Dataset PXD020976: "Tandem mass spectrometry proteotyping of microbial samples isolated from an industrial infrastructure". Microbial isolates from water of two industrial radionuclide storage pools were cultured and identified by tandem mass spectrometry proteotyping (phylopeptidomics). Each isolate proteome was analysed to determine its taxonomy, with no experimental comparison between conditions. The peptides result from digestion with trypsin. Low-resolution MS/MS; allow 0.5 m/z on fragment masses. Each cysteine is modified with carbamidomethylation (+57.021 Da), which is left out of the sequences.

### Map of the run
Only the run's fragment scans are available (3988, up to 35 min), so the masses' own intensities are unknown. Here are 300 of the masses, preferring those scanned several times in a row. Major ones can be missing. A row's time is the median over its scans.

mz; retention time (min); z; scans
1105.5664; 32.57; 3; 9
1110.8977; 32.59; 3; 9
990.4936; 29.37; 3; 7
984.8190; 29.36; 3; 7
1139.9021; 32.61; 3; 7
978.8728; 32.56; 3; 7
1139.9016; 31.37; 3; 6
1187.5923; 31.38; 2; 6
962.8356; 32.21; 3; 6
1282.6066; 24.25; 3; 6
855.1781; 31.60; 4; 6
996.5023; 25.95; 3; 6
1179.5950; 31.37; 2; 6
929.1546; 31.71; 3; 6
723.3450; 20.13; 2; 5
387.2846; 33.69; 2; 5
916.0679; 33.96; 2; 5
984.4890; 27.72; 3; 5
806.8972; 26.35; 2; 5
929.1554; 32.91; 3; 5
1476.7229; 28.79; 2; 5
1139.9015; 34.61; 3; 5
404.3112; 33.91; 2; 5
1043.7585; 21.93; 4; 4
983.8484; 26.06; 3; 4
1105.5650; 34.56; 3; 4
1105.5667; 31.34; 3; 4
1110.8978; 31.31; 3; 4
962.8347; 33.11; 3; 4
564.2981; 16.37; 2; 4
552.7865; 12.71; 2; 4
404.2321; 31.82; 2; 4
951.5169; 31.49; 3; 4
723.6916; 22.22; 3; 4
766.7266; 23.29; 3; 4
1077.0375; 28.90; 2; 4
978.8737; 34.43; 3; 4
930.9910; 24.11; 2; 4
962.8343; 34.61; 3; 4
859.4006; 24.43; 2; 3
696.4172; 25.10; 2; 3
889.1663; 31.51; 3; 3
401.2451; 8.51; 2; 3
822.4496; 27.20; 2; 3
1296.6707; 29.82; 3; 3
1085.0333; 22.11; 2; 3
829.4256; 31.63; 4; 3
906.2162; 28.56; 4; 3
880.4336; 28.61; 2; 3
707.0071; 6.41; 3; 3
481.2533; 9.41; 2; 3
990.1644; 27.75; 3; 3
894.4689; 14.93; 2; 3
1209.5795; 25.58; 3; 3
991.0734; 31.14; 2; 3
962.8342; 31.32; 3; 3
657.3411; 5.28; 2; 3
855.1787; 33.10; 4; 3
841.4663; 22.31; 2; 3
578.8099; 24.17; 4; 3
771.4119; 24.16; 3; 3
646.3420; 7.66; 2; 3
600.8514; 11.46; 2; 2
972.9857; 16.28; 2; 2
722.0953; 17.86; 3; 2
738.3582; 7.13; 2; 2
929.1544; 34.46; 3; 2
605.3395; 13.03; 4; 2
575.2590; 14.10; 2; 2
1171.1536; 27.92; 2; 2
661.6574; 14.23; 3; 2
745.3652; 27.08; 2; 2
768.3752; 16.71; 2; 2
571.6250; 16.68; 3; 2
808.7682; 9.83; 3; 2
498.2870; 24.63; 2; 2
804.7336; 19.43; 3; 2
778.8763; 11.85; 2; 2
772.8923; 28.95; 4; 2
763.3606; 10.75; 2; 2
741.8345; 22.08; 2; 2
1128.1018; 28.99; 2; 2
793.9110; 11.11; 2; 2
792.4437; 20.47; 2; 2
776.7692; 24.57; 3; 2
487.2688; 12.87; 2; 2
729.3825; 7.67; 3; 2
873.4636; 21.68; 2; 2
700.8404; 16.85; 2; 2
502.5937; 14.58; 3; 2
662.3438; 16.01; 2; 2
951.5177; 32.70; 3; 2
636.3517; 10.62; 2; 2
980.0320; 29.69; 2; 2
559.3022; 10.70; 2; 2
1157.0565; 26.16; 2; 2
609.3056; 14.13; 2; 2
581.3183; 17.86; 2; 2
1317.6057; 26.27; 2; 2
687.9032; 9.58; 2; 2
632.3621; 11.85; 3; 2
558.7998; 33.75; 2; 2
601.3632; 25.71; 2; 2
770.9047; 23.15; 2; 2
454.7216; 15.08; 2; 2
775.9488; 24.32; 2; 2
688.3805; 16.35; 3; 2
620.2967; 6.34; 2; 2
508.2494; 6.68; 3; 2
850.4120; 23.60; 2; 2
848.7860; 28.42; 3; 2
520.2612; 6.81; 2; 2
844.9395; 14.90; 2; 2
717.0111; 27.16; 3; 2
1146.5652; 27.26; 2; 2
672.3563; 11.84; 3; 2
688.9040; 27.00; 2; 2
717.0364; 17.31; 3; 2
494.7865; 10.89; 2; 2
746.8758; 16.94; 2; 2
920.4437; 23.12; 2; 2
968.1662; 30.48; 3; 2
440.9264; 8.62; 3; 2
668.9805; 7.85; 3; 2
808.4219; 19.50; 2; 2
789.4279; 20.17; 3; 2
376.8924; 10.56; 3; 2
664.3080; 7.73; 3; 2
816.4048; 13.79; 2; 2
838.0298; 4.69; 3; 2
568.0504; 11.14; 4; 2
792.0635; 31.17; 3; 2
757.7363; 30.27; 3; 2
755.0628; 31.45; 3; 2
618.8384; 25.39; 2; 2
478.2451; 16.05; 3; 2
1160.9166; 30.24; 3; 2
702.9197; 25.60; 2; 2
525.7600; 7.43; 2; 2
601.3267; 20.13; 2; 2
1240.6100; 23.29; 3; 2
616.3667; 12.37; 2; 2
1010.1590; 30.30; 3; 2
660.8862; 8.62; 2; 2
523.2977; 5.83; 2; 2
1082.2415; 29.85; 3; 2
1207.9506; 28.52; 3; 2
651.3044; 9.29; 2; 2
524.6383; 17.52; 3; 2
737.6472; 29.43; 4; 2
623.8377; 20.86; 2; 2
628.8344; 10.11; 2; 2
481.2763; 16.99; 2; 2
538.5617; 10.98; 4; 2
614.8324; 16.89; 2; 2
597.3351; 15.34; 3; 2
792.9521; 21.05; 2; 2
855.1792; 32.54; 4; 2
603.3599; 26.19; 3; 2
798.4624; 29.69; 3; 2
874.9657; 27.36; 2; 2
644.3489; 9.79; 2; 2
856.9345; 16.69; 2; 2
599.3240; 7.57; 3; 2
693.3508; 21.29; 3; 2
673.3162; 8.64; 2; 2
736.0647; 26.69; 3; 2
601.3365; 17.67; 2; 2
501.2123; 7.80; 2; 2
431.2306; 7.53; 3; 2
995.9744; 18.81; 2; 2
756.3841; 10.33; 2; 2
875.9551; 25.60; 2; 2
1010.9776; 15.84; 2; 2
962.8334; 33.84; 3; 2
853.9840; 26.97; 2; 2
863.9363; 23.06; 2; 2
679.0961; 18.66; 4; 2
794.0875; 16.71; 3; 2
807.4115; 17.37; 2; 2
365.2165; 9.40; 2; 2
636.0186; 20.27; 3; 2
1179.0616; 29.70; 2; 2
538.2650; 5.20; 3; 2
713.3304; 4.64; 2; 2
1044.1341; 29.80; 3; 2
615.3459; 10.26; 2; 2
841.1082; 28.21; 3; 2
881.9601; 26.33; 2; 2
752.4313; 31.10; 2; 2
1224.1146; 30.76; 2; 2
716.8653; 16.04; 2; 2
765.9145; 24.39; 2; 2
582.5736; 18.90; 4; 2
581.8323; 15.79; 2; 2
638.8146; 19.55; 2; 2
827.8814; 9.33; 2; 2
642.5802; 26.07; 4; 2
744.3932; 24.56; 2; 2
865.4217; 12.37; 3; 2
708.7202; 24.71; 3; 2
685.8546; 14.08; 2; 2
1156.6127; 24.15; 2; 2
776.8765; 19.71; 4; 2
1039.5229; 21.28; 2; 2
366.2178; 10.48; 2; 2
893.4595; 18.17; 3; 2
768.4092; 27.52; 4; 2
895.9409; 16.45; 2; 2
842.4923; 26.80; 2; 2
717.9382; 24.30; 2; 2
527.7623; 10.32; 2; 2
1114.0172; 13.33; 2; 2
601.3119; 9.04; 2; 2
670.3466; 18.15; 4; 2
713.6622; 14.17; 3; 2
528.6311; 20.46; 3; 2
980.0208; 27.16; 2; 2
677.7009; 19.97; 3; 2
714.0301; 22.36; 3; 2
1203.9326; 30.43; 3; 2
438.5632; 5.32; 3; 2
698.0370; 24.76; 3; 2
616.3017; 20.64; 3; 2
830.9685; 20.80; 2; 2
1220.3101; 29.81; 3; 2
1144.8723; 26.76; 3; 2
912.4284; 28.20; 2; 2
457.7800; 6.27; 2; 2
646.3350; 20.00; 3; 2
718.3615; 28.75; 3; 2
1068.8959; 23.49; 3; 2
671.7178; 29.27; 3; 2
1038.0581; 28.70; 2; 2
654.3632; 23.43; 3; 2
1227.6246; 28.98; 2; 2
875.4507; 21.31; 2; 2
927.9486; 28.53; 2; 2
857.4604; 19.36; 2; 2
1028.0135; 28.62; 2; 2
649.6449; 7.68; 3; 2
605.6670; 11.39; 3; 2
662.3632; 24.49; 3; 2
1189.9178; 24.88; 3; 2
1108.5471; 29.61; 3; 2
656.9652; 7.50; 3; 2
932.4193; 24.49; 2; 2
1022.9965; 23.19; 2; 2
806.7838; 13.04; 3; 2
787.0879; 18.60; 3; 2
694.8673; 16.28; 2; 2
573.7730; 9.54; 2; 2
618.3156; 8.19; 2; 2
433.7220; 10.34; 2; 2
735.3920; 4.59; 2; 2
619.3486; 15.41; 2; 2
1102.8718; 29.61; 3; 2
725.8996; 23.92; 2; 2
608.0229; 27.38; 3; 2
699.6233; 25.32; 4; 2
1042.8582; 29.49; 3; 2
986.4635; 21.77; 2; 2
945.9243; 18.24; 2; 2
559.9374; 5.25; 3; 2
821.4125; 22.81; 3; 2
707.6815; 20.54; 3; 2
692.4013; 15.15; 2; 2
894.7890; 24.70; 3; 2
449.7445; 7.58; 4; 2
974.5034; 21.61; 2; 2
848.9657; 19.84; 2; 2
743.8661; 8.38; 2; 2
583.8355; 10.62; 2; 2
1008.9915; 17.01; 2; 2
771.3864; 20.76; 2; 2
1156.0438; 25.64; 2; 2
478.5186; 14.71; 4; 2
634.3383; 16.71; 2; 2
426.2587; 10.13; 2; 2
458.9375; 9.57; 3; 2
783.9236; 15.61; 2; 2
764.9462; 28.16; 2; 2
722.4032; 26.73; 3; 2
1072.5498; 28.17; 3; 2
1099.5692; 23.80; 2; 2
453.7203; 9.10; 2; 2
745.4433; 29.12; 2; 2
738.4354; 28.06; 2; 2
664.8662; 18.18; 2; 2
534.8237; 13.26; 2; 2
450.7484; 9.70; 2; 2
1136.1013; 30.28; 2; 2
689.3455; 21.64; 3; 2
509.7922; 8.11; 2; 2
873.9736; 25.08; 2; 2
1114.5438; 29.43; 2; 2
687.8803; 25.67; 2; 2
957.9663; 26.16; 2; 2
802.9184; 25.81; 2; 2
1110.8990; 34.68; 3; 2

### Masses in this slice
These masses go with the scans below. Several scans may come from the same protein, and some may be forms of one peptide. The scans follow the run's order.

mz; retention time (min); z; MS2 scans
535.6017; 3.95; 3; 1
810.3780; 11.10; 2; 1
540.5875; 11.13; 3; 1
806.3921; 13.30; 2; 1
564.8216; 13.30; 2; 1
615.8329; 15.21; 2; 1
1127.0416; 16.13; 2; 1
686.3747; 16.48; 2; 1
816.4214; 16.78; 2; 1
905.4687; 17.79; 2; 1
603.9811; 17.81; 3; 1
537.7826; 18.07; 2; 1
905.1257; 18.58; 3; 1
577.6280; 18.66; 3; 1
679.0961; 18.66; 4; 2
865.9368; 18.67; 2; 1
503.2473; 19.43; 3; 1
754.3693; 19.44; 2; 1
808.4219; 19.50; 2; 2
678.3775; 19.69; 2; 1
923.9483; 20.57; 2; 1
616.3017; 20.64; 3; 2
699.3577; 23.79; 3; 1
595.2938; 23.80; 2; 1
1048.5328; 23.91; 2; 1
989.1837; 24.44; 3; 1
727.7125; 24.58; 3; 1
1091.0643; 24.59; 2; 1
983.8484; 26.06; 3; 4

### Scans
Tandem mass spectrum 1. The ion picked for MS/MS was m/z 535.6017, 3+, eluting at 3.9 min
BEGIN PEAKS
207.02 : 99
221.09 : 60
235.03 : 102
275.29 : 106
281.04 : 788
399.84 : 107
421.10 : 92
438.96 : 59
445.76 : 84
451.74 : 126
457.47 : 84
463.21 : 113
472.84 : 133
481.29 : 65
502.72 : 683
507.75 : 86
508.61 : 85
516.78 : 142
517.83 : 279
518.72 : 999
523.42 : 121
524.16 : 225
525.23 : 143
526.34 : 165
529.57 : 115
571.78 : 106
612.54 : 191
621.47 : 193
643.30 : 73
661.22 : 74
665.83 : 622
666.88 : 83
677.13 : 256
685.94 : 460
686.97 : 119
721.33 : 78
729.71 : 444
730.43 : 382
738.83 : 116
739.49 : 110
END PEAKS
Ranking:
* YAEVKSEHGEAEKK: confident
From: Cytochrome c1 (C0Q88_23360, A0A2N4TKR6, Ralstonia pickettii)
Matched peaks: 665.83 (b_12(2+)), 685.94 (y_12(2+)), 729.71 (b_13(2+)), 621.47 (y_11(2+)), 472.84 (b_8(2+)), 463.21 (b_4), 399.84 (y_7(2+)), 571.78 (y_10(2+)), 275.29 (y_2), 235.03 (b_2), 207.02 (a_2), 507.75 (y_9(2+)), 643.30 (y_6-H2O)

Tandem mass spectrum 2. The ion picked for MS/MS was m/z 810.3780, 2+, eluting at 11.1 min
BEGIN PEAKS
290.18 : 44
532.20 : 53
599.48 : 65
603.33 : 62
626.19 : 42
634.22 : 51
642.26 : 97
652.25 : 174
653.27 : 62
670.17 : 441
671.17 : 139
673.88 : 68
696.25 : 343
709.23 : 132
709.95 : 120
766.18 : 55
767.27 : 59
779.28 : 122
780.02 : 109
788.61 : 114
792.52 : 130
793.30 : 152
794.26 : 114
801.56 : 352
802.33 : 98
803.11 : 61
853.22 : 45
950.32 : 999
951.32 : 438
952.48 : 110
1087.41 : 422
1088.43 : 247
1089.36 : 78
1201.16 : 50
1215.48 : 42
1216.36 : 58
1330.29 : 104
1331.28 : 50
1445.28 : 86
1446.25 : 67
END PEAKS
Ranking:
* TTAMQHPSYALEDR: confident
From: ornithine aminotransferase (rocD2, A0ABN9I770, Ralstonia pickettii)
Matched peaks: 950.32 (y_8), 670.17 (b_6), 951.32 (y_8+i), 1087.41 (y_9), 801.56 (precursor-H2O(2+)), 652.25 (b_6-H2O), 671.17 (b_6+i), 709.23 (y_12(2+)), 642.26 (a_6), 673.88 (y_11(2+)), 603.33 (y_5), 767.27 (b_7), 766.18 (y_6), 532.20 (y_4), 853.22 (y_7), 290.18 (y_2), 1215.48 (y_10)

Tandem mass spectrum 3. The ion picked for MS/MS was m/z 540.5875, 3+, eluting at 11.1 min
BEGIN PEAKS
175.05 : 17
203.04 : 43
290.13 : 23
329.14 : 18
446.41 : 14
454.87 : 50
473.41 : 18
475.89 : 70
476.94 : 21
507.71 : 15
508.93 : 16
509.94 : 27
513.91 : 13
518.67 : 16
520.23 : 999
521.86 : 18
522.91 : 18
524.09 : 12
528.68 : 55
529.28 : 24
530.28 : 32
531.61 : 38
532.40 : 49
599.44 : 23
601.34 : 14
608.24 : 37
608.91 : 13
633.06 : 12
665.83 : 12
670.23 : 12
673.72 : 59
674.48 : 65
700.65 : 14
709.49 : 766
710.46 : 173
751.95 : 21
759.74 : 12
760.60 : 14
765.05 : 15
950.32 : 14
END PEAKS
Same neutral mass as scan 2, in a different charge state and at about the same time. Recurring here: that scan's y_2, y_4, y_11(2+) and y_12(2+).
Ranking:
* TTAMQHPSYALEDR: confident
From: ornithine aminotransferase (rocD2, A0ABN9I770, Ralstonia pickettii)
Matched peaks: 709.49 (y_12(2+)), 475.89 (y_8(2+)), 673.72 (y_11(2+)), 532.40 (y_4), 203.04 (b_2), 608.24 (y_10(2+)), 290.13 (y_2), 599.44 (y_10-H2O(2+))

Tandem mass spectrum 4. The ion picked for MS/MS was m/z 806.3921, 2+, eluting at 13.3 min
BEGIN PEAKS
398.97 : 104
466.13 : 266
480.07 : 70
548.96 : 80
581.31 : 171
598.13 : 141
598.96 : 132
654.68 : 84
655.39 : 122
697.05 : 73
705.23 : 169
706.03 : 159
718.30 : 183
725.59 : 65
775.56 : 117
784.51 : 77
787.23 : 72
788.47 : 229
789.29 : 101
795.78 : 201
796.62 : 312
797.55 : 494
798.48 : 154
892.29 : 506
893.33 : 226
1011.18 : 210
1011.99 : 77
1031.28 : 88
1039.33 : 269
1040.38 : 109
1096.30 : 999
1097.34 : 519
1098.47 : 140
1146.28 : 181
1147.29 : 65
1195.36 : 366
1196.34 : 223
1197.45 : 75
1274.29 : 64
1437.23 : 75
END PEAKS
Ranking:
* TTTIVGFSSHDQYR: confident
From: ornithine aminotransferase (rocD2, A0ABN9I770, Ralstonia pickettii)
Matched peaks: 1096.30 (y_9), 1097.34 (y_9+i), 892.29 (y_7), 797.55 (precursor-H2O(2+)), 1195.36 (y_10), 1039.33 (y_8), 466.13 (y_3), 893.33 (y_7+i), 1196.34 (y_10+i), 718.30 (y_5), 1146.28 (b_11), 581.31 (y_4), 705.23 (y_12(2+)), 598.13 (y_10(2+)), 1040.38 (y_8+i), 398.97 (b_4-H2O), 1031.28 (b_10), 654.68 (y_11(2+)), 548.96 (y_9(2+)), 787.23 (y_6-H2O), 1147.29 (b_11+i), 1274.29 (b_12)

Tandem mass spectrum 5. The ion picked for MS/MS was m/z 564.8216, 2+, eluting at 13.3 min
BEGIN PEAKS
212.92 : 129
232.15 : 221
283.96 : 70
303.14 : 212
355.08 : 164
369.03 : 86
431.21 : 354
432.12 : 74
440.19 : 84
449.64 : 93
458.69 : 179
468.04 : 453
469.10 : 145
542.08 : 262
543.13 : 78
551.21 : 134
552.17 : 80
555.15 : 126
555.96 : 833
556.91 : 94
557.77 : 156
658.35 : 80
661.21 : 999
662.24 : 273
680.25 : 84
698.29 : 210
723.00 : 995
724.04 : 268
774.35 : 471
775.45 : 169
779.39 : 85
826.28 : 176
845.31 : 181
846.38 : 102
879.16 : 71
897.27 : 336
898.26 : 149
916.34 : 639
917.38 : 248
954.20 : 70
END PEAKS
Ranking:
* LVAALTEQAGR: confident
From: ornithine aminotransferase (rocD2, A0ABN9I770, Ralstonia pickettii)
Matched peaks: 661.21 (y_6), 555.96 (precursor-H2O(2+)), 916.34 (y_9), 774.35 (y_7), 468.04 (b_5), 431.21 (y_4), 897.27 (b_9), 662.24 (y_6+i), 542.08 (y_5-H2O), 917.38 (y_9+i), 232.15 (y_2), 303.14 (y_3), 698.29 (b_7), 845.31 (y_8), 458.69 (y_9(2+)), 826.28 (b_8), 775.45 (y_7+i), 355.08 (b_4), 898.26 (b_9+i), 469.10 (b_5+i), 551.21 (b_6-H2O), 212.92 (b_2), 846.38 (y_8+i), 680.25 (b_7-H2O), 432.12 (y_4+i), 879.16 (b_9-H2O), 283.96 (b_3), 954.20 (b_10)

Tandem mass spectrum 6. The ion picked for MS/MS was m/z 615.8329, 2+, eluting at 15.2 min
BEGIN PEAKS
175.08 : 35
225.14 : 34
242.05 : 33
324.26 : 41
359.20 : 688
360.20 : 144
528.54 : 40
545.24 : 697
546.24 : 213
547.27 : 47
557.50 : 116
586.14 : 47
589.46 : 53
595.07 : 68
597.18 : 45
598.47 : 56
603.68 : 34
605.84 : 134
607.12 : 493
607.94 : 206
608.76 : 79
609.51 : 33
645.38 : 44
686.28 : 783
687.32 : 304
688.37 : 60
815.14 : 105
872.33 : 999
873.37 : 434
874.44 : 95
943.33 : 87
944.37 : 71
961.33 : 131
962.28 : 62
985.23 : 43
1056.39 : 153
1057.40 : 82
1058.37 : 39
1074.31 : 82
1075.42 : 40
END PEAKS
Ranking:
* RIPFGDADALR: confident
From: ornithine aminotransferase (rocD2, A0ABN9I770, Ralstonia pickettii)
Matched peaks: 872.33 (b_8), 686.28 (b_6), 545.24 (y_5), 359.20 (y_3 or y_7(2+)), 607.12 (precursor-H2O(2+)), 873.37 (b_8+i), 687.32 (b_6+i), 546.24 (y_5+i), 1056.39 (b_10), 961.33 (y_9), 943.33 (b_9), 1074.31 (y_10), 962.28 (y_9+i), 1075.42 (y_10+i), 175.08 (y_1), 242.05 (a_2)

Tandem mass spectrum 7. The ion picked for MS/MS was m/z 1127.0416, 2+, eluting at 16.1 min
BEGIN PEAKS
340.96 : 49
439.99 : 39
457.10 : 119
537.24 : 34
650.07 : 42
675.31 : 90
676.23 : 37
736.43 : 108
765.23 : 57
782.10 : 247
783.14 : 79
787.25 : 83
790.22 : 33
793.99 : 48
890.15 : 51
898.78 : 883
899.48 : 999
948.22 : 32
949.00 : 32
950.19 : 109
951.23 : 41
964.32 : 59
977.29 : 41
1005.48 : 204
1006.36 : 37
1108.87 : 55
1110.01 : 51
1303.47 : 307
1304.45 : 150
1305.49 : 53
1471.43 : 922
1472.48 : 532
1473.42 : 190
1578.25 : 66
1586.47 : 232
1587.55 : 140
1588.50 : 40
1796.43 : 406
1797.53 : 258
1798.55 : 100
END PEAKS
Ranking:
* NEGGVPLDPAPNQSSDTSALQR: fairly confident
From: Cytochrome c1 (C0Q88_23360, A0A2N4TKR6, Ralstonia pickettii)
Matched peaks: 1471.43 (y_14), 898.78 (y_17(2+)), 1472.48 (y_14+i), 1796.43 (y_17), 1303.47 (y_12), 1797.53 (y_17+i), 782.10 (b_8), 1586.47 (y_15), 1005.48 (y_20(2+)), 1304.45 (y_12+i), 1587.55 (y_15+i), 457.10 (b_5), 950.19 (b_10), 736.43 (y_14(2+)), 675.31 (y_6), 783.14 (b_8+i), 1578.25 (b_16), 964.32 (y_9), 765.23 (b_8-NH3), 340.96 (b_4-NH3), 793.99 (y_15(2+)), 650.07 (b_7-NH3), 951.23 (b_10+i), 977.29 (y_19(2+)), 439.99 (b_5-NH3), 676.23 (y_6+i), 790.22 (y_7), 948.22 (y_18(2+))

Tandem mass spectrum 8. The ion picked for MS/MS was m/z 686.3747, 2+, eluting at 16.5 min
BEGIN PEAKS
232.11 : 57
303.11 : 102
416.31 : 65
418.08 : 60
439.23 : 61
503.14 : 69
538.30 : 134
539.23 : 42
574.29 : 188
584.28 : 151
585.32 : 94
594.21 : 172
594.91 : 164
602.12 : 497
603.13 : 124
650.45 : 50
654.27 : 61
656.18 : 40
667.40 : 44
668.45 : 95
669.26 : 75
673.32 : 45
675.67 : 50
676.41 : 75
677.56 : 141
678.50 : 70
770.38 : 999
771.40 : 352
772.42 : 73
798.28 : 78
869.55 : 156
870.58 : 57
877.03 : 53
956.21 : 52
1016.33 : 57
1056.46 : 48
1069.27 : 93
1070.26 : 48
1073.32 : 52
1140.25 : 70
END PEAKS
Ranking:
* ALGGGM[Oxidation]VPVSAIAGR: confident
From: ornithine aminotransferase (rocD2, A0ABN9I770, Ralstonia pickettii)
Matched peaks: 770.38 (y_8), 602.12 (b_7), 771.40 (y_8+i), 574.29 (y_6), 594.21 (y_13(2+)), 869.55 (y_9), 584.28 (b_7-H2O), 677.56 (precursor-H2O(2+)), 603.13 (b_7+i), 303.11 (y_3), 1069.27 (b_12), 798.28 (b_9), 503.14 (b_6), 416.31 (y_4), 1016.33 (y_10), 232.11 (y_2), 870.58 (y_9+i), 1073.32 (y_11), 1070.26 (b_12+i), 1056.46 (y_11-NH3), 673.32 (y_7), 656.18 (y_7-NH3)

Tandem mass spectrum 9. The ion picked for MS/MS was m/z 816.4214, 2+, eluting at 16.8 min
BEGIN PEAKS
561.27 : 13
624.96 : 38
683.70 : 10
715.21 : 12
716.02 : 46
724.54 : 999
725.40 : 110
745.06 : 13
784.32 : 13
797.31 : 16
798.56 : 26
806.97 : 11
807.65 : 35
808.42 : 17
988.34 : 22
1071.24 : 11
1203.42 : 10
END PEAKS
Ranking:
* ALPM[Oxidation]NTGAEAVETAIK: fairly confident
From: ornithine aminotransferase (rocD2, A0ABN9I770, Ralstonia pickettii)
Matched peaks: 724.54 (y_14(2+)), 988.34 (y_10)

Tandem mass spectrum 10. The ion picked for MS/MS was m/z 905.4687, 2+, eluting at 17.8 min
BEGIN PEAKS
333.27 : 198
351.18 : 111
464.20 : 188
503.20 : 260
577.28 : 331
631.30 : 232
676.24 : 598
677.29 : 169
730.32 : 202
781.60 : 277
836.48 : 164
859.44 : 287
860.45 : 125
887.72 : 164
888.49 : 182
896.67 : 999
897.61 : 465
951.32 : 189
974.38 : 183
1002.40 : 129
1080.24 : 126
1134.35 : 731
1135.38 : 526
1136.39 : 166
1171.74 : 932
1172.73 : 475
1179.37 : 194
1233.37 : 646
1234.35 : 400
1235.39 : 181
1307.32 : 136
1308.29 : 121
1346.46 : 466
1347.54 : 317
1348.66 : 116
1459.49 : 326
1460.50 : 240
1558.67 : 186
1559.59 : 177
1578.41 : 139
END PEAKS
Ranking:
* HNVLLVCDEVQTGLGR: confident
From: ornithine aminotransferase (rocD2, A0ABN9I770, Ralstonia pickettii)
Matched peaks: 896.67 (precursor-H2O(2+)), 1134.35 (y_10), 1233.37 (y_11), 676.24 (b_6), 1135.38 (y_10+i), 1346.46 (y_12), 1234.35 (y_11+i), 577.28 (b_5), 1459.49 (y_13), 1347.54 (y_12+i), 859.44 (y_8), 503.20 (y_5), 1460.50 (y_13+i), 631.30 (y_6), 730.32 (y_7), 1179.37 (b_10), 951.32 (b_8), 464.20 (b_4), 1558.67 (y_14), 974.38 (y_9), 1559.59 (y_14+i), 677.29 (b_6+i), 836.48 (b_7), 1578.41 (b_14), 1307.32 (b_11), 1080.24 (b_9), 860.45 (y_8+i), 1308.29 (b_11+i), 351.18 (b_3)

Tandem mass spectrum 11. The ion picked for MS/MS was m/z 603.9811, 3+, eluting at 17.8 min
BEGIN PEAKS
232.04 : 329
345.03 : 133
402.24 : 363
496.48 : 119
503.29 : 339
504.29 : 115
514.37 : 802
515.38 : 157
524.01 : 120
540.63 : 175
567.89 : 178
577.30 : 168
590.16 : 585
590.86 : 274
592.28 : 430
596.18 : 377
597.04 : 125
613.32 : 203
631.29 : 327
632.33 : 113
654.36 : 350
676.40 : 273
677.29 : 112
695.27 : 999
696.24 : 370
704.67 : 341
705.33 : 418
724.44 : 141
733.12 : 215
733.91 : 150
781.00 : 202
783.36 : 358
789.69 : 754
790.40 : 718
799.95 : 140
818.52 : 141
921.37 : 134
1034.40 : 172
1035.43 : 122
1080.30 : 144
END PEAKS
Same neutral mass as scan 10, in a different charge state and at about the same time. Recurring here: scan 10's b_5, b_6, y_5 and y_6.
Ranking:
* HNVLLVCDEVQTGLGR: confident
From: ornithine aminotransferase (rocD2, A0ABN9I770, Ralstonia pickettii)
Matched peaks: 789.69 (b_14(2+)), 590.16 (b_10(2+)), 705.33 (b_12(2+)), 402.24 (y_4), 654.36 (b_11(2+)), 503.29 (y_5), 232.04 (y_2), 631.29 (y_6), 676.40 (b_6), 613.32 (y_6-H2O), 781.00 (b_14-H2O(2+)), 567.89 (y_10(2+)), 540.63 (b_9(2+)), 577.30 (b_5), 724.44 (b_13-H2O(2+)), 818.52 (b_15(2+)), 504.29 (y_5+i), 632.33 (y_6+i), 677.29 (b_6+i)

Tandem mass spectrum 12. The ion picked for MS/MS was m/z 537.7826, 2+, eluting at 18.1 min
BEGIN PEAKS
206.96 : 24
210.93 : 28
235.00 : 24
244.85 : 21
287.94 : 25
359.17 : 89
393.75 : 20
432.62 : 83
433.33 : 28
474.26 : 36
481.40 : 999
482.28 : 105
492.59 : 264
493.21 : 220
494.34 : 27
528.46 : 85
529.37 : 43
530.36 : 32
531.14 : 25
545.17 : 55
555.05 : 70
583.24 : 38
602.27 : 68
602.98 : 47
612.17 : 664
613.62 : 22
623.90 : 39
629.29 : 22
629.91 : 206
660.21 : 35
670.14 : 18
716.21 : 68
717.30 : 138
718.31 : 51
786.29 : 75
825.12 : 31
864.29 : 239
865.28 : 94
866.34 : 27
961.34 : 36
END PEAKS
Compared with scan 6, the neutral mass is about 156.10 Da lighter. Recurring here: that scan's y_5 and y_9. Shifted by that mass: that scan's b_8 to 716.21 (b_7 here).
Ranking:
* IPFGDADALR: confident
From: ornithine aminotransferase (rocD2, A0ABN9I770, Ralstonia pickettii)
Matched peaks: 481.40 (y_9(2+)), 864.29 (y_8), 717.30 (y_7), 865.28 (y_8+i), 359.17 (y_3), 528.46 (precursor-H2O(2+)), 432.62 (y_8(2+)), 716.21 (b_7), 545.17 (y_5), 718.31 (y_7+i), 583.24 (b_6-H2O), 961.34 (y_9), 474.26 (y_4), 660.21 (y_6), 210.93 (b_2)

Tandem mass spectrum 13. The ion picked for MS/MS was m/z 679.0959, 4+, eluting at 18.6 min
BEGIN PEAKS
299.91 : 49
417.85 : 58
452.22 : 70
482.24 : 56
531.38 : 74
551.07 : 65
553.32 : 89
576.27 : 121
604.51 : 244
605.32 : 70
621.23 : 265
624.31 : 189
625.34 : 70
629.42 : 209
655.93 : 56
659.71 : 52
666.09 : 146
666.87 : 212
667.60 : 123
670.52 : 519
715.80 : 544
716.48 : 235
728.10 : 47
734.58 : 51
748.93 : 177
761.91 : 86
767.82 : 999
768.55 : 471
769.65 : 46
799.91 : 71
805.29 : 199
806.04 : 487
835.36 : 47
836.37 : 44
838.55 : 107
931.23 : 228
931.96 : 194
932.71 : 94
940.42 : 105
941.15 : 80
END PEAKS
Ranking:
* EAVIGVFHPGDHGSTFGGNPLAAHIGR: confident
From: ornithine aminotransferase (rocD2, A0ABN9I770, Ralstonia pickettii)
Matched peaks: 767.82 (y_23(3+)), 715.80 (y_21(3+)), 716.48 (b_7), 931.23 (y_19(2+)), 666.87 (y_20(3+)), 624.31 (y_6), 748.93 (y_22(3+)), 838.55 (y_25(3+)), 940.42 (b_19(2+)), 553.32 (y_5), 531.38 (y_16(3+)), 625.34 (y_6+i), 452.22 (b_5-H2O), 417.85 (y_8(2+)), 482.24 (y_4), 655.93 (y_13(2+)), 835.36 (b_8-H2O), 728.10 (y_15(2+))

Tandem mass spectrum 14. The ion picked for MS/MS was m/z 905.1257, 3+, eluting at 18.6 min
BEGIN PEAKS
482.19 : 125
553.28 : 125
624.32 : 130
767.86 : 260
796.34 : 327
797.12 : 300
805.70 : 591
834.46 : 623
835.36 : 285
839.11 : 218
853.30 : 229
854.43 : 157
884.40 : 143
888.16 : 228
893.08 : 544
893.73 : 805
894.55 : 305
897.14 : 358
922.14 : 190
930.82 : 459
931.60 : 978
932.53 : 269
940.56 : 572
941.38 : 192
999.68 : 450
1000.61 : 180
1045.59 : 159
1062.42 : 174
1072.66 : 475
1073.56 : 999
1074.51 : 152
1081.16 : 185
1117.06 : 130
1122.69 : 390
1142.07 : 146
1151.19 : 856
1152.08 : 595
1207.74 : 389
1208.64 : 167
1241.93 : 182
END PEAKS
The same neutral mass as scan 13, at another charge and at about the same time. Recurring here: scan 13's b_19(2+), y_4, y_5, y_6, y_19(2+) and y_23(3+).
Ranking:
* EAVIGVFHPGDHGSTFGGNPLAAHIGR: confident
From: ornithine aminotransferase (rocD2, A0ABN9I770, Ralstonia pickettii)
Matched peaks: 1151.19 (y_23(2+)), 834.46 (y_8), 805.70 (y_24(3+)), 940.56 (b_19(2+)), 930.82 (y_19(2+)), 999.68 (y_20(2+)), 1122.69 (y_22(2+)), 1207.74 (y_24(2+)), 796.34 (y_16(2+)), 835.36 (y_8+i), 767.86 (y_23(3+)), 853.30 (b_8), 922.14 (y_19-H2O(2+)), 1081.16 (b_22(2+)), 1241.93 (b_25(2+)), 1062.42 (y_11), 1045.59 (b_21(2+) or y_11-NH3), 854.43 (b_8+i), 1142.07 (y_23-H2O(2+)), 624.32 (y_6), 553.28 (y_5), 482.19 (y_4)

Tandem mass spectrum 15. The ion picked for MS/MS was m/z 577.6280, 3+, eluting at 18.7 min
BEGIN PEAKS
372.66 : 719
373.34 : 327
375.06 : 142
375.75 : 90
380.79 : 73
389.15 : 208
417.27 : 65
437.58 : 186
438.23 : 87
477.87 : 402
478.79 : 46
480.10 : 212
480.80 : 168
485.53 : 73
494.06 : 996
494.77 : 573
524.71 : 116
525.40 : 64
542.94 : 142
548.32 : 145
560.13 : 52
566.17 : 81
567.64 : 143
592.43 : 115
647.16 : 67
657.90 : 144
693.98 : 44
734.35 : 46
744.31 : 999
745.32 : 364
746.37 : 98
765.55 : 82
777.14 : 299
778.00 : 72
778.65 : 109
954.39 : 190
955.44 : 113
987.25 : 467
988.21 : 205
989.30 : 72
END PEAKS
Ranking:
* YGAHNYAPLPVMLER: confident
From: ornithine aminotransferase (rocD2, A0ABN9I770, Ralstonia pickettii)
Matched peaks: 744.31 (y_6), 494.06 (b_9(2+)), 372.66 (y_6(2+)), 987.25 (b_9), 477.87 (y_8(2+)), 745.32 (y_6+i), 777.14 (b_7), 389.15 (b_7(2+)), 988.21 (b_9+i), 954.39 (y_8), 437.58 (b_8(2+)), 480.80 (y_12(3+)), 548.32 (y_4), 657.90 (b_12(2+)), 542.94 (b_5 or b_10(2+)), 592.43 (b_11(2+)), 955.44 (y_8+i), 778.65 (b_14(2+)), 778.00 (b_7+i), 647.16 (y_5), 417.27 (y_3)

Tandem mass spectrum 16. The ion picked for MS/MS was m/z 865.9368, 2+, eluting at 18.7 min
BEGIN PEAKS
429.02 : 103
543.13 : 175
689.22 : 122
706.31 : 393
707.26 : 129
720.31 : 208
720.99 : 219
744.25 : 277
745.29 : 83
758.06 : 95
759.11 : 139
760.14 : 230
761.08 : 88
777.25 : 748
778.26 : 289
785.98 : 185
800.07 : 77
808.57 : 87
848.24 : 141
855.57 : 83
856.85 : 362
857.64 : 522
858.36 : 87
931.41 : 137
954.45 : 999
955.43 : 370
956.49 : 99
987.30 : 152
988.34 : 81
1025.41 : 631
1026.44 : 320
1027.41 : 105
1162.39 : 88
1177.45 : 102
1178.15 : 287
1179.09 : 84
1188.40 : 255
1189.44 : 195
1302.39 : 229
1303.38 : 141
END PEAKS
The same neutral mass as scan 15, in a different charge state and at about the same time. The peaks in common include scan 15's b_7, b_9, y_6 and y_8.
Ranking:
* YGAHNYAPLPVMLER: confident
From: ornithine aminotransferase (rocD2, A0ABN9I770, Ralstonia pickettii)
Matched peaks: 954.45 (y_8), 777.25 (b_7), 1025.41 (y_9), 706.31 (b_6), 955.43 (y_8+i), 856.85 (precursor-H2O(2+)), 1026.44 (y_9+i), 778.26 (b_7+i), 744.25 (y_6), 1188.40 (y_10), 760.14 (b_7-NH3), 1302.39 (y_11), 720.31 (y_12(2+)), 1189.44 (y_10+i), 543.13 (b_5), 987.30 (b_9), 1303.38 (y_11+i), 759.11 (b_7-H2O), 707.26 (b_6+i), 689.22 (b_6-NH3), 429.02 (b_4), 761.08 (b_7-NH3+i), 745.29 (y_6+i), 988.34 (b_9+i)

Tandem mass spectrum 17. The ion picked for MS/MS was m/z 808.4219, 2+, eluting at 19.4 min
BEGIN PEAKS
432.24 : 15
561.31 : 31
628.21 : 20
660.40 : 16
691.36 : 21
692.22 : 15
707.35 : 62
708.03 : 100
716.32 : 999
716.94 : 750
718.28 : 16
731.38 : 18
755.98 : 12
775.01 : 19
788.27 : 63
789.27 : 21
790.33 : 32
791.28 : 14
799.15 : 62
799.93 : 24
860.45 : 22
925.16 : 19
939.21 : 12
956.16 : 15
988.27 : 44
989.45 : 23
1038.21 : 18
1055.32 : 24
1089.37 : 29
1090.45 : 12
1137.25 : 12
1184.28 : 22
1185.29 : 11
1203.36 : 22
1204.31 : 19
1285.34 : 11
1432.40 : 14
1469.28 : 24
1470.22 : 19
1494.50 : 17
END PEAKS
Ranking:
* ALPMNTGAEAVETAIK: confident
From: ornithine aminotransferase (rocD2, A0ABN9I770, Ralstonia pickettii)
Matched peaks: 716.32 (y_14(2+)), 708.03 (y_14-NH3(2+)), 799.15 (precursor-H2O(2+)), 707.35 (y_14-H2O(2+)), 988.27 (y_10), 561.31 (y_5), 1089.37 (y_11), 1055.32 (b_11), 989.45 (y_10+i), 1203.36 (y_12), 860.45 (y_8), 1184.28 (b_12), 628.21 (b_6), 1204.31 (y_12+i), 1090.45 (y_11+i)

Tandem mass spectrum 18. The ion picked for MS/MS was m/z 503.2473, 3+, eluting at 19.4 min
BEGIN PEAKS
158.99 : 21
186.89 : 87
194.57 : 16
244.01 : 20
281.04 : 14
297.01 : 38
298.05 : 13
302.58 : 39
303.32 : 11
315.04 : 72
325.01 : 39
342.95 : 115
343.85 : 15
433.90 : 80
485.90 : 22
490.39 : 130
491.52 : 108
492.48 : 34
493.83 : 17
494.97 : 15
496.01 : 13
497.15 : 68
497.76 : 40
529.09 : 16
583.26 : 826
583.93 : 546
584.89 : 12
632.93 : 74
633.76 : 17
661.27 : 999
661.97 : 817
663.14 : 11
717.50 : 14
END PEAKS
Ranking:
* GEGVWLFDTDGRR: confident
From: ornithine aminotransferase (rocD2, A0ABN9I770, Ralstonia pickettii)
Matched peaks: 661.27 (y_11(2+)), 583.26 (y_9(2+)), 490.39 (y_8(2+)), 342.95 (b_4), 186.89 (b_2), 433.90 (y_7(2+)), 632.93 (y_10(2+)), 315.04 (a_4), 497.15 (precursor-H2O(3+)), 302.58 (y_5(2+)), 325.01 (b_4-H2O), 244.01 (b_3)

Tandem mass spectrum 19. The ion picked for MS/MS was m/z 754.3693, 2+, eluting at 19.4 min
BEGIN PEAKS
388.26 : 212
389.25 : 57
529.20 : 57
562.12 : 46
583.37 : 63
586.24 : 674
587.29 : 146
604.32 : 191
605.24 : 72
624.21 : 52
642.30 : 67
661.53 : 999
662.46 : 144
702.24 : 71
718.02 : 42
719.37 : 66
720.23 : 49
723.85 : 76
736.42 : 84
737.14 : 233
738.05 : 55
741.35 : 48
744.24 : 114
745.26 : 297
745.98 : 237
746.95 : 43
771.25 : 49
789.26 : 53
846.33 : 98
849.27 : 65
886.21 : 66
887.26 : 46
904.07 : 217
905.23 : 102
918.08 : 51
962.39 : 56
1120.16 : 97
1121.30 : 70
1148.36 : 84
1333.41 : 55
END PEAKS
Ranking:
* GEGVWLFDTDGRR: confident
From: ornithine aminotransferase (rocD2, A0ABN9I770, Ralstonia pickettii)
Matched peaks: 661.53 (y_11(2+)), 586.24 (y_5-H2O), 745.26 (precursor-H2O(2+)), 388.26 (y_3), 604.32 (y_5), 605.24 (y_5+i), 702.24 (y_6-NH3), 642.30 (b_6), 719.37 (y_6), 583.37 (y_9(2+)), 389.25 (y_3+i), 529.20 (b_5), 962.39 (y_8-NH3), 789.26 (b_7), 624.21 (b_6-H2O), 771.25 (b_7-H2O)

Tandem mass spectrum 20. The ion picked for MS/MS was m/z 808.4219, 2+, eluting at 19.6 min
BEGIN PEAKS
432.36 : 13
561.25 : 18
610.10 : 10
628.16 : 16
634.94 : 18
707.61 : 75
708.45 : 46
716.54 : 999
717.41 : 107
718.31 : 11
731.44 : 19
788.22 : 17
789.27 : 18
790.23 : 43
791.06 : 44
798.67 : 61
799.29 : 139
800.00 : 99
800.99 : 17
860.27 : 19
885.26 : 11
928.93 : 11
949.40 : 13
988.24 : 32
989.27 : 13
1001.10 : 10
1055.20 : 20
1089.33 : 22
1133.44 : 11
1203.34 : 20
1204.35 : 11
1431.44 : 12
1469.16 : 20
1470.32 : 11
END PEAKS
Same precursor as scan 17 and at about the same time. The peaks in common include that scan's b_11, y_10, y_11, y_12 and y_14(2+).
Ranking:
* ALPMNTGAEAVETAIK: confident
From: ornithine aminotransferase (rocD2, A0ABN9I770, Ralstonia pickettii)
Matched peaks: 716.54 (y_14(2+)), 799.29 (precursor-H2O(2+)), 988.24 (y_10), 1089.33 (y_11), 1055.20 (b_11), 1203.34 (y_12), 989.27 (y_10+i), 885.26 (b_9), 1204.35 (y_12+i)

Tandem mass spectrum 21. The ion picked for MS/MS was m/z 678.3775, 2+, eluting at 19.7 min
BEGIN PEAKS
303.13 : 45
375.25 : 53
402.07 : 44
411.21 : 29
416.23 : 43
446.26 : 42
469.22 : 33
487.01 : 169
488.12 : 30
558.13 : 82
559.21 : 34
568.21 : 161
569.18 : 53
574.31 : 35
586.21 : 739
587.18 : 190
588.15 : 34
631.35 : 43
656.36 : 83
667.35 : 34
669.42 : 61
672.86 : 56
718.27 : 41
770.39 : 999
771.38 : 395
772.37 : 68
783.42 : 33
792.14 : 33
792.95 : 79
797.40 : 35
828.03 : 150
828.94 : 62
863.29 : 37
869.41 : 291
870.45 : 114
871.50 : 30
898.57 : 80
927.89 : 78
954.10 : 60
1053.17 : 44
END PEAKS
Against scan 8, this peptide measures about 15.99 Da lighter. The peaks in common include that scan's y_3, y_4, y_6 and y_8. Moved by the same mass: that scan's b_6 to 487.01, b_7 to 586.21.
Ranking:
* ALGGGMVPVSAIAGR: confident
From: ornithine aminotransferase (rocD2, A0ABN9I770, Ralstonia pickettii)
Matched peaks: 770.39 (y_8), 586.21 (b_7), 771.38 (y_8+i), 869.41 (y_9 or b_10), 587.18 (b_7+i), 487.01 (b_6), 568.21 (b_7-H2O), 656.36 (y_7-NH3), 558.13 (y_12(2+) or a_7), 669.42 (precursor-H2O(2+)), 569.18 (b_7-H2O+i), 303.13 (y_3), 416.23 (y_4), 574.31 (y_6), 488.12 (b_6+i)

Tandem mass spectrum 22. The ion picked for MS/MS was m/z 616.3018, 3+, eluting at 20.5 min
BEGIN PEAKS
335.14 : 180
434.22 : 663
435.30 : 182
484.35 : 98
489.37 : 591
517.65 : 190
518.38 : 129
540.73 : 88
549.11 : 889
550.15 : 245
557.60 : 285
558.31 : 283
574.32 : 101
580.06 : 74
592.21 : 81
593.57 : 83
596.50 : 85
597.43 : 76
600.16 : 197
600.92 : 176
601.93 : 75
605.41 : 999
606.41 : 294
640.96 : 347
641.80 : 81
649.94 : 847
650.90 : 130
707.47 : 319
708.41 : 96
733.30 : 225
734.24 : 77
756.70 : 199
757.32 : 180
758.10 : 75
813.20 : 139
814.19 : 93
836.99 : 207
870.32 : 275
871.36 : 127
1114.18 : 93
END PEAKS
Ranking:
* AFHNTELGPFLADVCR: confident
From: ornithine aminotransferase (rocD2, A0ABN9I770, Ralstonia pickettii)
Matched peaks: 605.41 (b_11-H2O(2+)), 549.11 (y_4), 649.94 (b_12(2+)), 434.22 (y_3), 489.37 (y_8(2+)), 640.96 (b_12-H2O(2+)), 707.47 (b_13(2+)), 557.60 (b_10(2+)), 870.32 (b_8), 550.15 (y_4+i), 733.30 (y_6), 836.99 (b_15(2+)), 756.70 (b_14(2+)), 517.65 (y_9(2+)), 435.30 (y_3+i), 335.14 (y_2), 813.20 (b_7), 871.36 (b_8+i), 574.32 (y_10(2+)), 484.35 (b_9(2+)), 814.19 (b_7+i), 734.24 (y_6+i)

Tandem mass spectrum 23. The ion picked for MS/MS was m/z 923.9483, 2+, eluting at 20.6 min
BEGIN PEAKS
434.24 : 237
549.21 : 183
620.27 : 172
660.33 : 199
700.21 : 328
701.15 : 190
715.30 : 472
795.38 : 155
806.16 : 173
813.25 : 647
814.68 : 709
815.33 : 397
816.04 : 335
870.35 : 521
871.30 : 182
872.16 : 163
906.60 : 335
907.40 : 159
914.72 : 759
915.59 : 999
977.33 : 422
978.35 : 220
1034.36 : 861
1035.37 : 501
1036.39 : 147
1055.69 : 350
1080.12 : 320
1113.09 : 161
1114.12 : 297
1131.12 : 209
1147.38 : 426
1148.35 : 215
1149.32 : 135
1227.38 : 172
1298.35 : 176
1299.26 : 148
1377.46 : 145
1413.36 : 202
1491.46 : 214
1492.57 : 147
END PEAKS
The same neutral mass as scan 22, at another charge and at about the same time. Shared peaks include that scan's b_7, b_8, y_3 and y_4.
Ranking:
* AFHNTELGPFLADVCR: confident
From: ornithine aminotransferase (rocD2, A0ABN9I770, Ralstonia pickettii)
Matched peaks: 1034.36 (y_9), 914.72 (precursor-H2O(2+)), 814.68 (y_14(2+)), 813.25 (b_7), 870.35 (b_8), 1035.37 (y_9+i), 1147.38 (y_10), 977.33 (y_8), 700.21 (b_6), 434.24 (y_3), 978.35 (y_8+i), 1148.35 (y_10+i), 1491.46 (y_13), 1413.36 (b_13), 701.15 (b_6+i), 549.21 (y_4), 871.30 (b_8+i), 1298.35 (b_12), 620.27 (y_5), 1227.38 (b_11), 795.38 (b_7-H2O), 1299.26 (b_12+i), 1492.57 (y_13+i), 1377.46 (y_12)

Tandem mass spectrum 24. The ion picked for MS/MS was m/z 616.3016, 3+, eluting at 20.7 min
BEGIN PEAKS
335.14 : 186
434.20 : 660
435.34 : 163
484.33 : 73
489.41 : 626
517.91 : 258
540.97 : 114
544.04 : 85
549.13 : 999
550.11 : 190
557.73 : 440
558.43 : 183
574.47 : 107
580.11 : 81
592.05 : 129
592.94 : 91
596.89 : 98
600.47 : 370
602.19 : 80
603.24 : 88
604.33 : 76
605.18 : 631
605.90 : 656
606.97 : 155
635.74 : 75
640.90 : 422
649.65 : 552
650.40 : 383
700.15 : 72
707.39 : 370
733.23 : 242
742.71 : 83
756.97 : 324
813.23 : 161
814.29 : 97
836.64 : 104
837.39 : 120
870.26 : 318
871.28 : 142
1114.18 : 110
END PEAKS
The same precursor as scan 22 and at about the same time. Recurring here: scan 22's b_15(2+), y_2, y_3, y_4, y_6, y_8(2+), y_9(2+) and y_10(2+).
Ranking:
* AFHNTELGPFLADVCR: confident
From: ornithine aminotransferase (rocD2, A0ABN9I770, Ralstonia pickettii)
Matched peaks: 549.13 (y_4), 434.20 (y_3), 605.18 (b_11-H2O(2+)), 489.41 (y_8(2+)), 649.65 (b_12(2+)), 557.73 (b_10(2+)), 640.90 (b_12-H2O(2+)), 707.39 (b_13(2+)), 756.97 (b_14(2+)), 870.26 (b_8), 517.91 (y_9(2+)), 733.23 (y_6), 550.11 (y_4+i), 335.14 (y_2), 435.34 (y_3+i), 813.23 (b_7), 871.28 (b_8+i), 837.39 (b_15(2+)), 574.47 (y_10(2+)), 814.29 (b_7+i), 603.24 (y_5-NH3), 602.19 (y_5-H2O), 484.33 (b_9(2+)), 700.15 (b_6)

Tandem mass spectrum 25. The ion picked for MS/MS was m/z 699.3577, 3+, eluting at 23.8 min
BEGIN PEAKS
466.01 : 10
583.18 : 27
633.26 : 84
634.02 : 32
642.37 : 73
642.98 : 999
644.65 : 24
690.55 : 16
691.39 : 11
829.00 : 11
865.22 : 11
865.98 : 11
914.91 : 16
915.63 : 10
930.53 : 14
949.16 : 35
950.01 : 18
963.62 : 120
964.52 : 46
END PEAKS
Ranking:
* GLPPEAAEIIVFDNNFHGR: tentative
From: ornithine aminotransferase (rocD2, A0ABN9I770, Ralstonia pickettii), if the peptide is right
Matched peaks: 642.98 (y_17(3+)), 963.62 (y_17(2+))

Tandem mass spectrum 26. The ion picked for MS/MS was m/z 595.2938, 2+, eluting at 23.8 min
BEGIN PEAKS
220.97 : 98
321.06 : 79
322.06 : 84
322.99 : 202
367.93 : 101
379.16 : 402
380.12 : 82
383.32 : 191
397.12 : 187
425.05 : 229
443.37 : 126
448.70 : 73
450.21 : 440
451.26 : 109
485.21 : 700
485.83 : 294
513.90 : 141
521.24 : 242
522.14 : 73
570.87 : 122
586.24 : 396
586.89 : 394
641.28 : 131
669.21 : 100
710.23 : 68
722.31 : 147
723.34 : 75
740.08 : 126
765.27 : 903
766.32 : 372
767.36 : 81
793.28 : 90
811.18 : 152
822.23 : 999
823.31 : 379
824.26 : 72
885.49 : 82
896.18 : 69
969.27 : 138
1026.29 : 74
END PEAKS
Ranking:
* YGFGPFAAGFR: confident
From: ornithine aminotransferase (rocD2, A0ABN9I770, Ralstonia pickettii)
Matched peaks: 822.23 (y_8), 765.27 (y_7), 485.21 (y_9(2+)), 450.21 (y_4), 379.16 (y_3), 586.24 (precursor-H2O(2+)), 823.31 (y_8+i), 766.32 (y_7+i), 521.24 (y_5), 425.05 (b_4), 383.32 (y_7(2+)), 397.12 (a_4), 811.18 (b_8), 722.31 (b_7-H2O), 513.90 (y_10(2+)), 969.27 (y_9), 740.08 (b_7), 451.26 (y_4+i), 367.93 (b_3), 669.21 (b_6), 220.97 (b_2), 793.28 (b_8-H2O), 322.06 (y_2), 380.12 (y_3+i), 723.34 (b_7-H2O+i), 1026.29 (y_10)

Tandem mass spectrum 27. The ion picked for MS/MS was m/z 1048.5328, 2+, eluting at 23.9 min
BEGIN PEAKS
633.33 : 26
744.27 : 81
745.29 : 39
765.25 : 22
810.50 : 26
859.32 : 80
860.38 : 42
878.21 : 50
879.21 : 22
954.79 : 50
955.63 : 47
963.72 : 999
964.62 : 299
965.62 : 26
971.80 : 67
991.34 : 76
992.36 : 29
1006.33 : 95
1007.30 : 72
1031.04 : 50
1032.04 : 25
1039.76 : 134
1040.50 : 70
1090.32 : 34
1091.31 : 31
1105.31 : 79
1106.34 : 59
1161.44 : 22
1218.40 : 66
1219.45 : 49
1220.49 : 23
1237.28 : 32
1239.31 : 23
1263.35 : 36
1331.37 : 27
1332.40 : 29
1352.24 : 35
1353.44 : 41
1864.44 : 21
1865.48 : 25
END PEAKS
Ranking:
* GLPPEAAEIIVFDNNFHGR: fairly confident
From: ornithine aminotransferase (rocD2, A0ABN9I770, Ralstonia pickettii)
Matched peaks: 963.72 (y_17(2+)), 1006.33 (y_8), 744.27 (y_6), 859.32 (y_7), 1105.31 (y_9), 991.34 (b_10), 1007.30 (y_8+i), 1218.40 (y_10), 1106.34 (y_9+i), 878.21 (b_9), 745.29 (y_6+i), 1090.32 (b_11), 992.36 (b_10+i), 1332.40 (y_11+i), 1331.37 (y_11), 765.25 (b_8), 879.21 (b_9+i)

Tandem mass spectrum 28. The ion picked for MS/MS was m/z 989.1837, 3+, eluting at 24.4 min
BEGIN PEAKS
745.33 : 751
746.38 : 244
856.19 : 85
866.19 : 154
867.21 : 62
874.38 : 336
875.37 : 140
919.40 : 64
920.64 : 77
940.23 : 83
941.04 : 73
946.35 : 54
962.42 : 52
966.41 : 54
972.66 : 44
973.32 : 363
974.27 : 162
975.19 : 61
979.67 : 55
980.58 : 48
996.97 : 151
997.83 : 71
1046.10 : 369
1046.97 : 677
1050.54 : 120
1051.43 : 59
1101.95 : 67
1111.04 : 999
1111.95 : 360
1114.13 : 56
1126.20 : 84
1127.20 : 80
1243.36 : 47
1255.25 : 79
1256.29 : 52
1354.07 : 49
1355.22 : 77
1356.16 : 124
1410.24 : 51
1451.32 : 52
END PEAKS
Ranking:
* AAIGPNTGAILM[Oxidation]EPVQGEGGIVEPPAGYLK: fairly confident
From: ornithine aminotransferase (rocD2, A0ABN9I770, Ralstonia pickettii)
Matched peaks: 1111.04 (b_23(2+)), 745.33 (y_7), 1046.97 (b_22(2+)), 973.32 (y_9), 874.38 (y_8), 746.38 (y_7+i), 974.27 (y_9+i), 866.19 (b_10), 996.97 (b_21(2+)), 875.37 (y_8+i), 1356.16 (y_27(2+)), 1050.54 (y_20(2+)), 856.19 (y_8-H2O or y_17(2+)), 1126.20 (b_12), 940.23 (b_20(2+)), 1255.25 (b_13), 1101.95 (b_23-H2O(2+)), 867.21 (b_10+i), 1256.29 (b_13+i), 1410.24 (b_29(2+)), 1243.36 (b_26(2+))

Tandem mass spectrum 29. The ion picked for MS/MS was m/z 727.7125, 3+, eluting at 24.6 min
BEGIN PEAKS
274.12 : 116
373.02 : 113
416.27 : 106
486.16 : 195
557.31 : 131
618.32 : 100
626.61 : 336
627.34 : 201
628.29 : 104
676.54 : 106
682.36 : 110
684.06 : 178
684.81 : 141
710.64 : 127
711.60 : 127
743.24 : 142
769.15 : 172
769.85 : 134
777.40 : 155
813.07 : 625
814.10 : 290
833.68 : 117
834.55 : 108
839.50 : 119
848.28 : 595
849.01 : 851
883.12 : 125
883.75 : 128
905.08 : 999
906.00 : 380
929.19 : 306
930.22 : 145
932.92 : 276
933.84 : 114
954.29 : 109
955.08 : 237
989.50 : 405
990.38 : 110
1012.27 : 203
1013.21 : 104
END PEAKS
Ranking:
* TGDVLASWHEGVDADLVVLGK: confident
From: ornithine aminotransferase (rocD2, A0ABN9I770, Ralstonia pickettii)
Matched peaks: 905.08 (y_17(2+)), 813.07 (y_15(2+)), 848.28 (y_16(2+)), 989.50 (b_19(2+)), 626.61 (b_12(2+)), 929.19 (y_9), 932.92 (b_18(2+)), 1012.27 (y_19(2+)), 486.16 (b_5), 684.06 (b_13(2+)), 769.15 (y_14(2+)), 777.40 (b_15(2+)), 930.22 (y_9+i), 743.24 (y_7), 883.75 (b_17(2+)), 710.64 (b_14-H2O(2+)), 833.68 (b_16(2+)), 373.02 (b_4), 954.29 (y_18(2+)), 676.54 (y_13(2+)), 416.27 (y_4)

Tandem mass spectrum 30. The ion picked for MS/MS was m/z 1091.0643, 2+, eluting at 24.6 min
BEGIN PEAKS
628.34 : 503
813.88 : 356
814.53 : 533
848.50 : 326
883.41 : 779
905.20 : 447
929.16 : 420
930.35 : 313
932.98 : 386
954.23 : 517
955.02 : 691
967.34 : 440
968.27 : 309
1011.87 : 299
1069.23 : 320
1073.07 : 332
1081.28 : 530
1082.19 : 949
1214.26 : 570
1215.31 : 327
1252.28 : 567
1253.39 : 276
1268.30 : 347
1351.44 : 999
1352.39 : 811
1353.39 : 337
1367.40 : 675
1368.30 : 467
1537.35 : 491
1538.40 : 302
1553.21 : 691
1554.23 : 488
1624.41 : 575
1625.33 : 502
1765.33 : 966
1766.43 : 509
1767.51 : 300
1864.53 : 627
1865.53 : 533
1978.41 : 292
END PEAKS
The same neutral mass as scan 29, at another charge and at about the same time. Recurring here: scan 29's y_9, y_16(2+), y_18(2+) and y_19(2+).
Ranking:
* TGDVLASWHEGVDADLVVLGK: confident
From: ornithine aminotransferase (rocD2, A0ABN9I770, Ralstonia pickettii)
Matched peaks: 1351.44 (y_13), 1082.19 (precursor-H2O(2+)), 1352.39 (y_13+i), 1553.21 (b_15), 1367.40 (b_13), 1864.53 (b_18), 1624.41 (y_15), 1214.26 (y_12), 1252.28 (b_12), 1865.53 (b_18+i), 954.23 (y_18(2+)), 628.34 (y_6), 1625.33 (y_15+i), 1537.35 (y_14), 1554.23 (b_15+i), 1368.30 (b_13+i), 967.34 (b_9), 929.16 (y_9), 1215.31 (y_12+i), 848.50 (y_16(2+)), 930.35 (y_9+i), 968.27 (b_9+i), 1538.40 (y_14+i), 1011.87 (y_19(2+)), 1253.39 (b_12+i)

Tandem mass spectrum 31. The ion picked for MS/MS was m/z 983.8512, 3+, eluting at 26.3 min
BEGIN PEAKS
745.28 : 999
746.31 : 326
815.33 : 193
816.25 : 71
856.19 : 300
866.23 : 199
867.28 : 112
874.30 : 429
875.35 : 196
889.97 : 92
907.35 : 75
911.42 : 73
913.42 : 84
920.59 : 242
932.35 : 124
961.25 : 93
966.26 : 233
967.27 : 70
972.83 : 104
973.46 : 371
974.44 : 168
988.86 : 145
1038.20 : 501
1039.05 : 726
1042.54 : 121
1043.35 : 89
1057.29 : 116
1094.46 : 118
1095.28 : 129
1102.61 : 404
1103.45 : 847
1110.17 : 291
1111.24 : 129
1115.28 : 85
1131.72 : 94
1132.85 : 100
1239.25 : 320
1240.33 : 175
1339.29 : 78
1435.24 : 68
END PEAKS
Relative to scan 28, this peptide measures about 16.00 Da lighter. Recurring here: scan 28's b_10, y_7, y_8 and y_9. Shifted by that mass, divided by the ion's charge: scan 28's b_13 to 1239.25, b_20(2+) to 932.35, b_21(2+) to 988.86, b_23(2+) to 1103.45, y_20(2+) to 1042.54.
Ranking:
* AAIGPNTGAILMEPVQGEGGIVEPPAGYLK: tentative
From: ornithine aminotransferase (rocD2, A0ABN9I770, Ralstonia pickettii), if the peptide is right
Matched peaks: 745.28 (y_7), 1103.45 (b_23(2+)), 1038.20 (b_22(2+)), 874.30 (y_8), 973.46 (y_9), 746.31 (y_7+i), 1239.25 (b_13), 856.19 (y_17(2+)), 920.59 (y_18(2+)), 866.23 (b_10), 1240.33 (b_13+i), 974.44 (y_9+i), 988.86 (b_21(2+)), 932.35 (b_20(2+)), 1042.54 (y_20(2+)), 867.28 (b_10+i), 961.25 (b_11-H2O), 911.42 (y_18-H2O(2+))

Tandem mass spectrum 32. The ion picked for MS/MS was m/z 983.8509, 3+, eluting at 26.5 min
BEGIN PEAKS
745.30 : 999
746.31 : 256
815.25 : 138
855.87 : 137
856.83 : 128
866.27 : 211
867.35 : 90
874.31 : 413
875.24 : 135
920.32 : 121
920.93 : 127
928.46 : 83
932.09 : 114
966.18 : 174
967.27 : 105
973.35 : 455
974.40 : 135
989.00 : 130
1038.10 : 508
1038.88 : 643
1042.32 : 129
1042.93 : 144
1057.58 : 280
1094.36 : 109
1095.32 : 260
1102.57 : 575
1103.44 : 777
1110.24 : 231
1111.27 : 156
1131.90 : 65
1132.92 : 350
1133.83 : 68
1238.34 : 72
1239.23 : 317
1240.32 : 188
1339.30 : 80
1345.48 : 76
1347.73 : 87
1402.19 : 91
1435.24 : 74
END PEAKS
Relative to scan 28, the neutral mass is about 16.00 Da lighter. The peaks in common include scan 28's b_10, y_7, y_8 and y_9. Moved by the same mass, divided by the ion's charge: scan 28's b_21(2+) to 989.00, b_22(2+) to 1038.88, b_23(2+) to 1103.44, b_29(2+) to 1402.19, y_20(2+) to 1042.93.
Ranking:
* AAIGPNTGAILMEPVQGEGGIVEPPAGYLK: tentative
From: ornithine aminotransferase (rocD2, A0ABN9I770, Ralstonia pickettii), if the peptide is right
Matched peaks: 745.30 (y_7), 1103.44 (b_23(2+)), 1038.88 (b_22(2+)), 973.35 (y_9), 874.31 (y_8), 746.31 (y_7+i), 866.27 (b_10), 1042.93 (y_20(2+)), 855.87 (y_17(2+)), 974.40 (y_9+i), 989.00 (b_21(2+)), 920.32 (y_18(2+)), 1402.19 (b_29(2+)), 867.35 (b_10+i), 1347.73 (y_27(2+)), 1345.48 (b_28(2+))

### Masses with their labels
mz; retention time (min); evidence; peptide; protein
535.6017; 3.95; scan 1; YAEVKSEHGEAEKK; Cytochrome c1 (A0A2N4TKR6)
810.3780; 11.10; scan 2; TTAMQHPSYALEDR; rocD2
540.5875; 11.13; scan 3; TTAMQHPSYALEDR; rocD2
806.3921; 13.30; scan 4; TTTIVGFSSHDQYR; rocD2
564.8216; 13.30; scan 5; LVAALTEQAGR; rocD2
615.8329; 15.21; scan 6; RIPFGDADALR; rocD2
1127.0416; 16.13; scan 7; NEGGVPLDPAPNQSSDTSALQR; Cytochrome c1 (A0A2N4TKR6)
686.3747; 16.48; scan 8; ALGGGM[Oxidation]VPVSAIAGR; rocD2
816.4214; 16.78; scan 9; ALPM[Oxidation]NTGAEAVETAIK; rocD2
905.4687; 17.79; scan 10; HNVLLVCDEVQTGLGR; rocD2
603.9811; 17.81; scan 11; HNVLLVCDEVQTGLGR; rocD2
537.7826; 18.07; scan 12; IPFGDADALR; rocD2
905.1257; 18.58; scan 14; EAVIGVFHPGDHGSTFGGNPLAAHIGR; rocD2
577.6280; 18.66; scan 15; YGAHNYAPLPVMLER; rocD2
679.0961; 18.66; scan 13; EAVIGVFHPGDHGSTFGGNPLAAHIGR; rocD2
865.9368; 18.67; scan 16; YGAHNYAPLPVMLER; rocD2
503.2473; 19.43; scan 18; GEGVWLFDTDGRR; rocD2
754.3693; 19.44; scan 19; GEGVWLFDTDGRR; rocD2
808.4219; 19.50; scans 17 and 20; ALPMNTGAEAVETAIK; rocD2
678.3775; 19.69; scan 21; ALGGGMVPVSAIAGR; rocD2
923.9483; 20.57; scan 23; AFHNTELGPFLADVCR; rocD2
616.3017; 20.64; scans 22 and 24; AFHNTELGPFLADVCR; rocD2
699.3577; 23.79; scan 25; GLPPEAAEIIVFDNNFHGR (uncertain); rocD2, if the peptide is right
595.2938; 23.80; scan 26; YGFGPFAAGFR; rocD2
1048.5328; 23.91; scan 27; GLPPEAAEIIVFDNNFHGR; rocD2
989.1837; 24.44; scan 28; AAIGPNTGAILM[Oxidation]EPVQGEGGIVEPPAGYLK; rocD2
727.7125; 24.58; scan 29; TGDVLASWHEGVDADLVVLGK; rocD2
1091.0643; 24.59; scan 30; TGDVLASWHEGVDADLVVLGK; rocD2
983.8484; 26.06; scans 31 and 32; AAIGPNTGAILMEPVQGEGGIVEPPAGYLK (uncertain); rocD2, if the peptide is right

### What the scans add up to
- Scans 1 and 7: 2 peptides of Cytochrome c1 (C0Q88_23360, A0A2N4TKR6, Ralstonia pickettii). These scans cover residues 22-43 and 165-178 of its 247 residues.
- Scans 2, 3, 4, 5, 6, 8, 9, 10, 11, 12, 13, 14, 15, 16, 17, 18, 19, 20, 21, 22, 23, 24, 26, 27, 28, 29 and 30: 16 peptides of ornithine aminotransferase (rocD2, A0ABN9I770, Ralstonia pickettii). These scans cover residues 2-43, 63-73, 80-95, 102-117, 128-212 and 221-299 of its 408 residues. Scans 25, 31 and 32 may belong here too.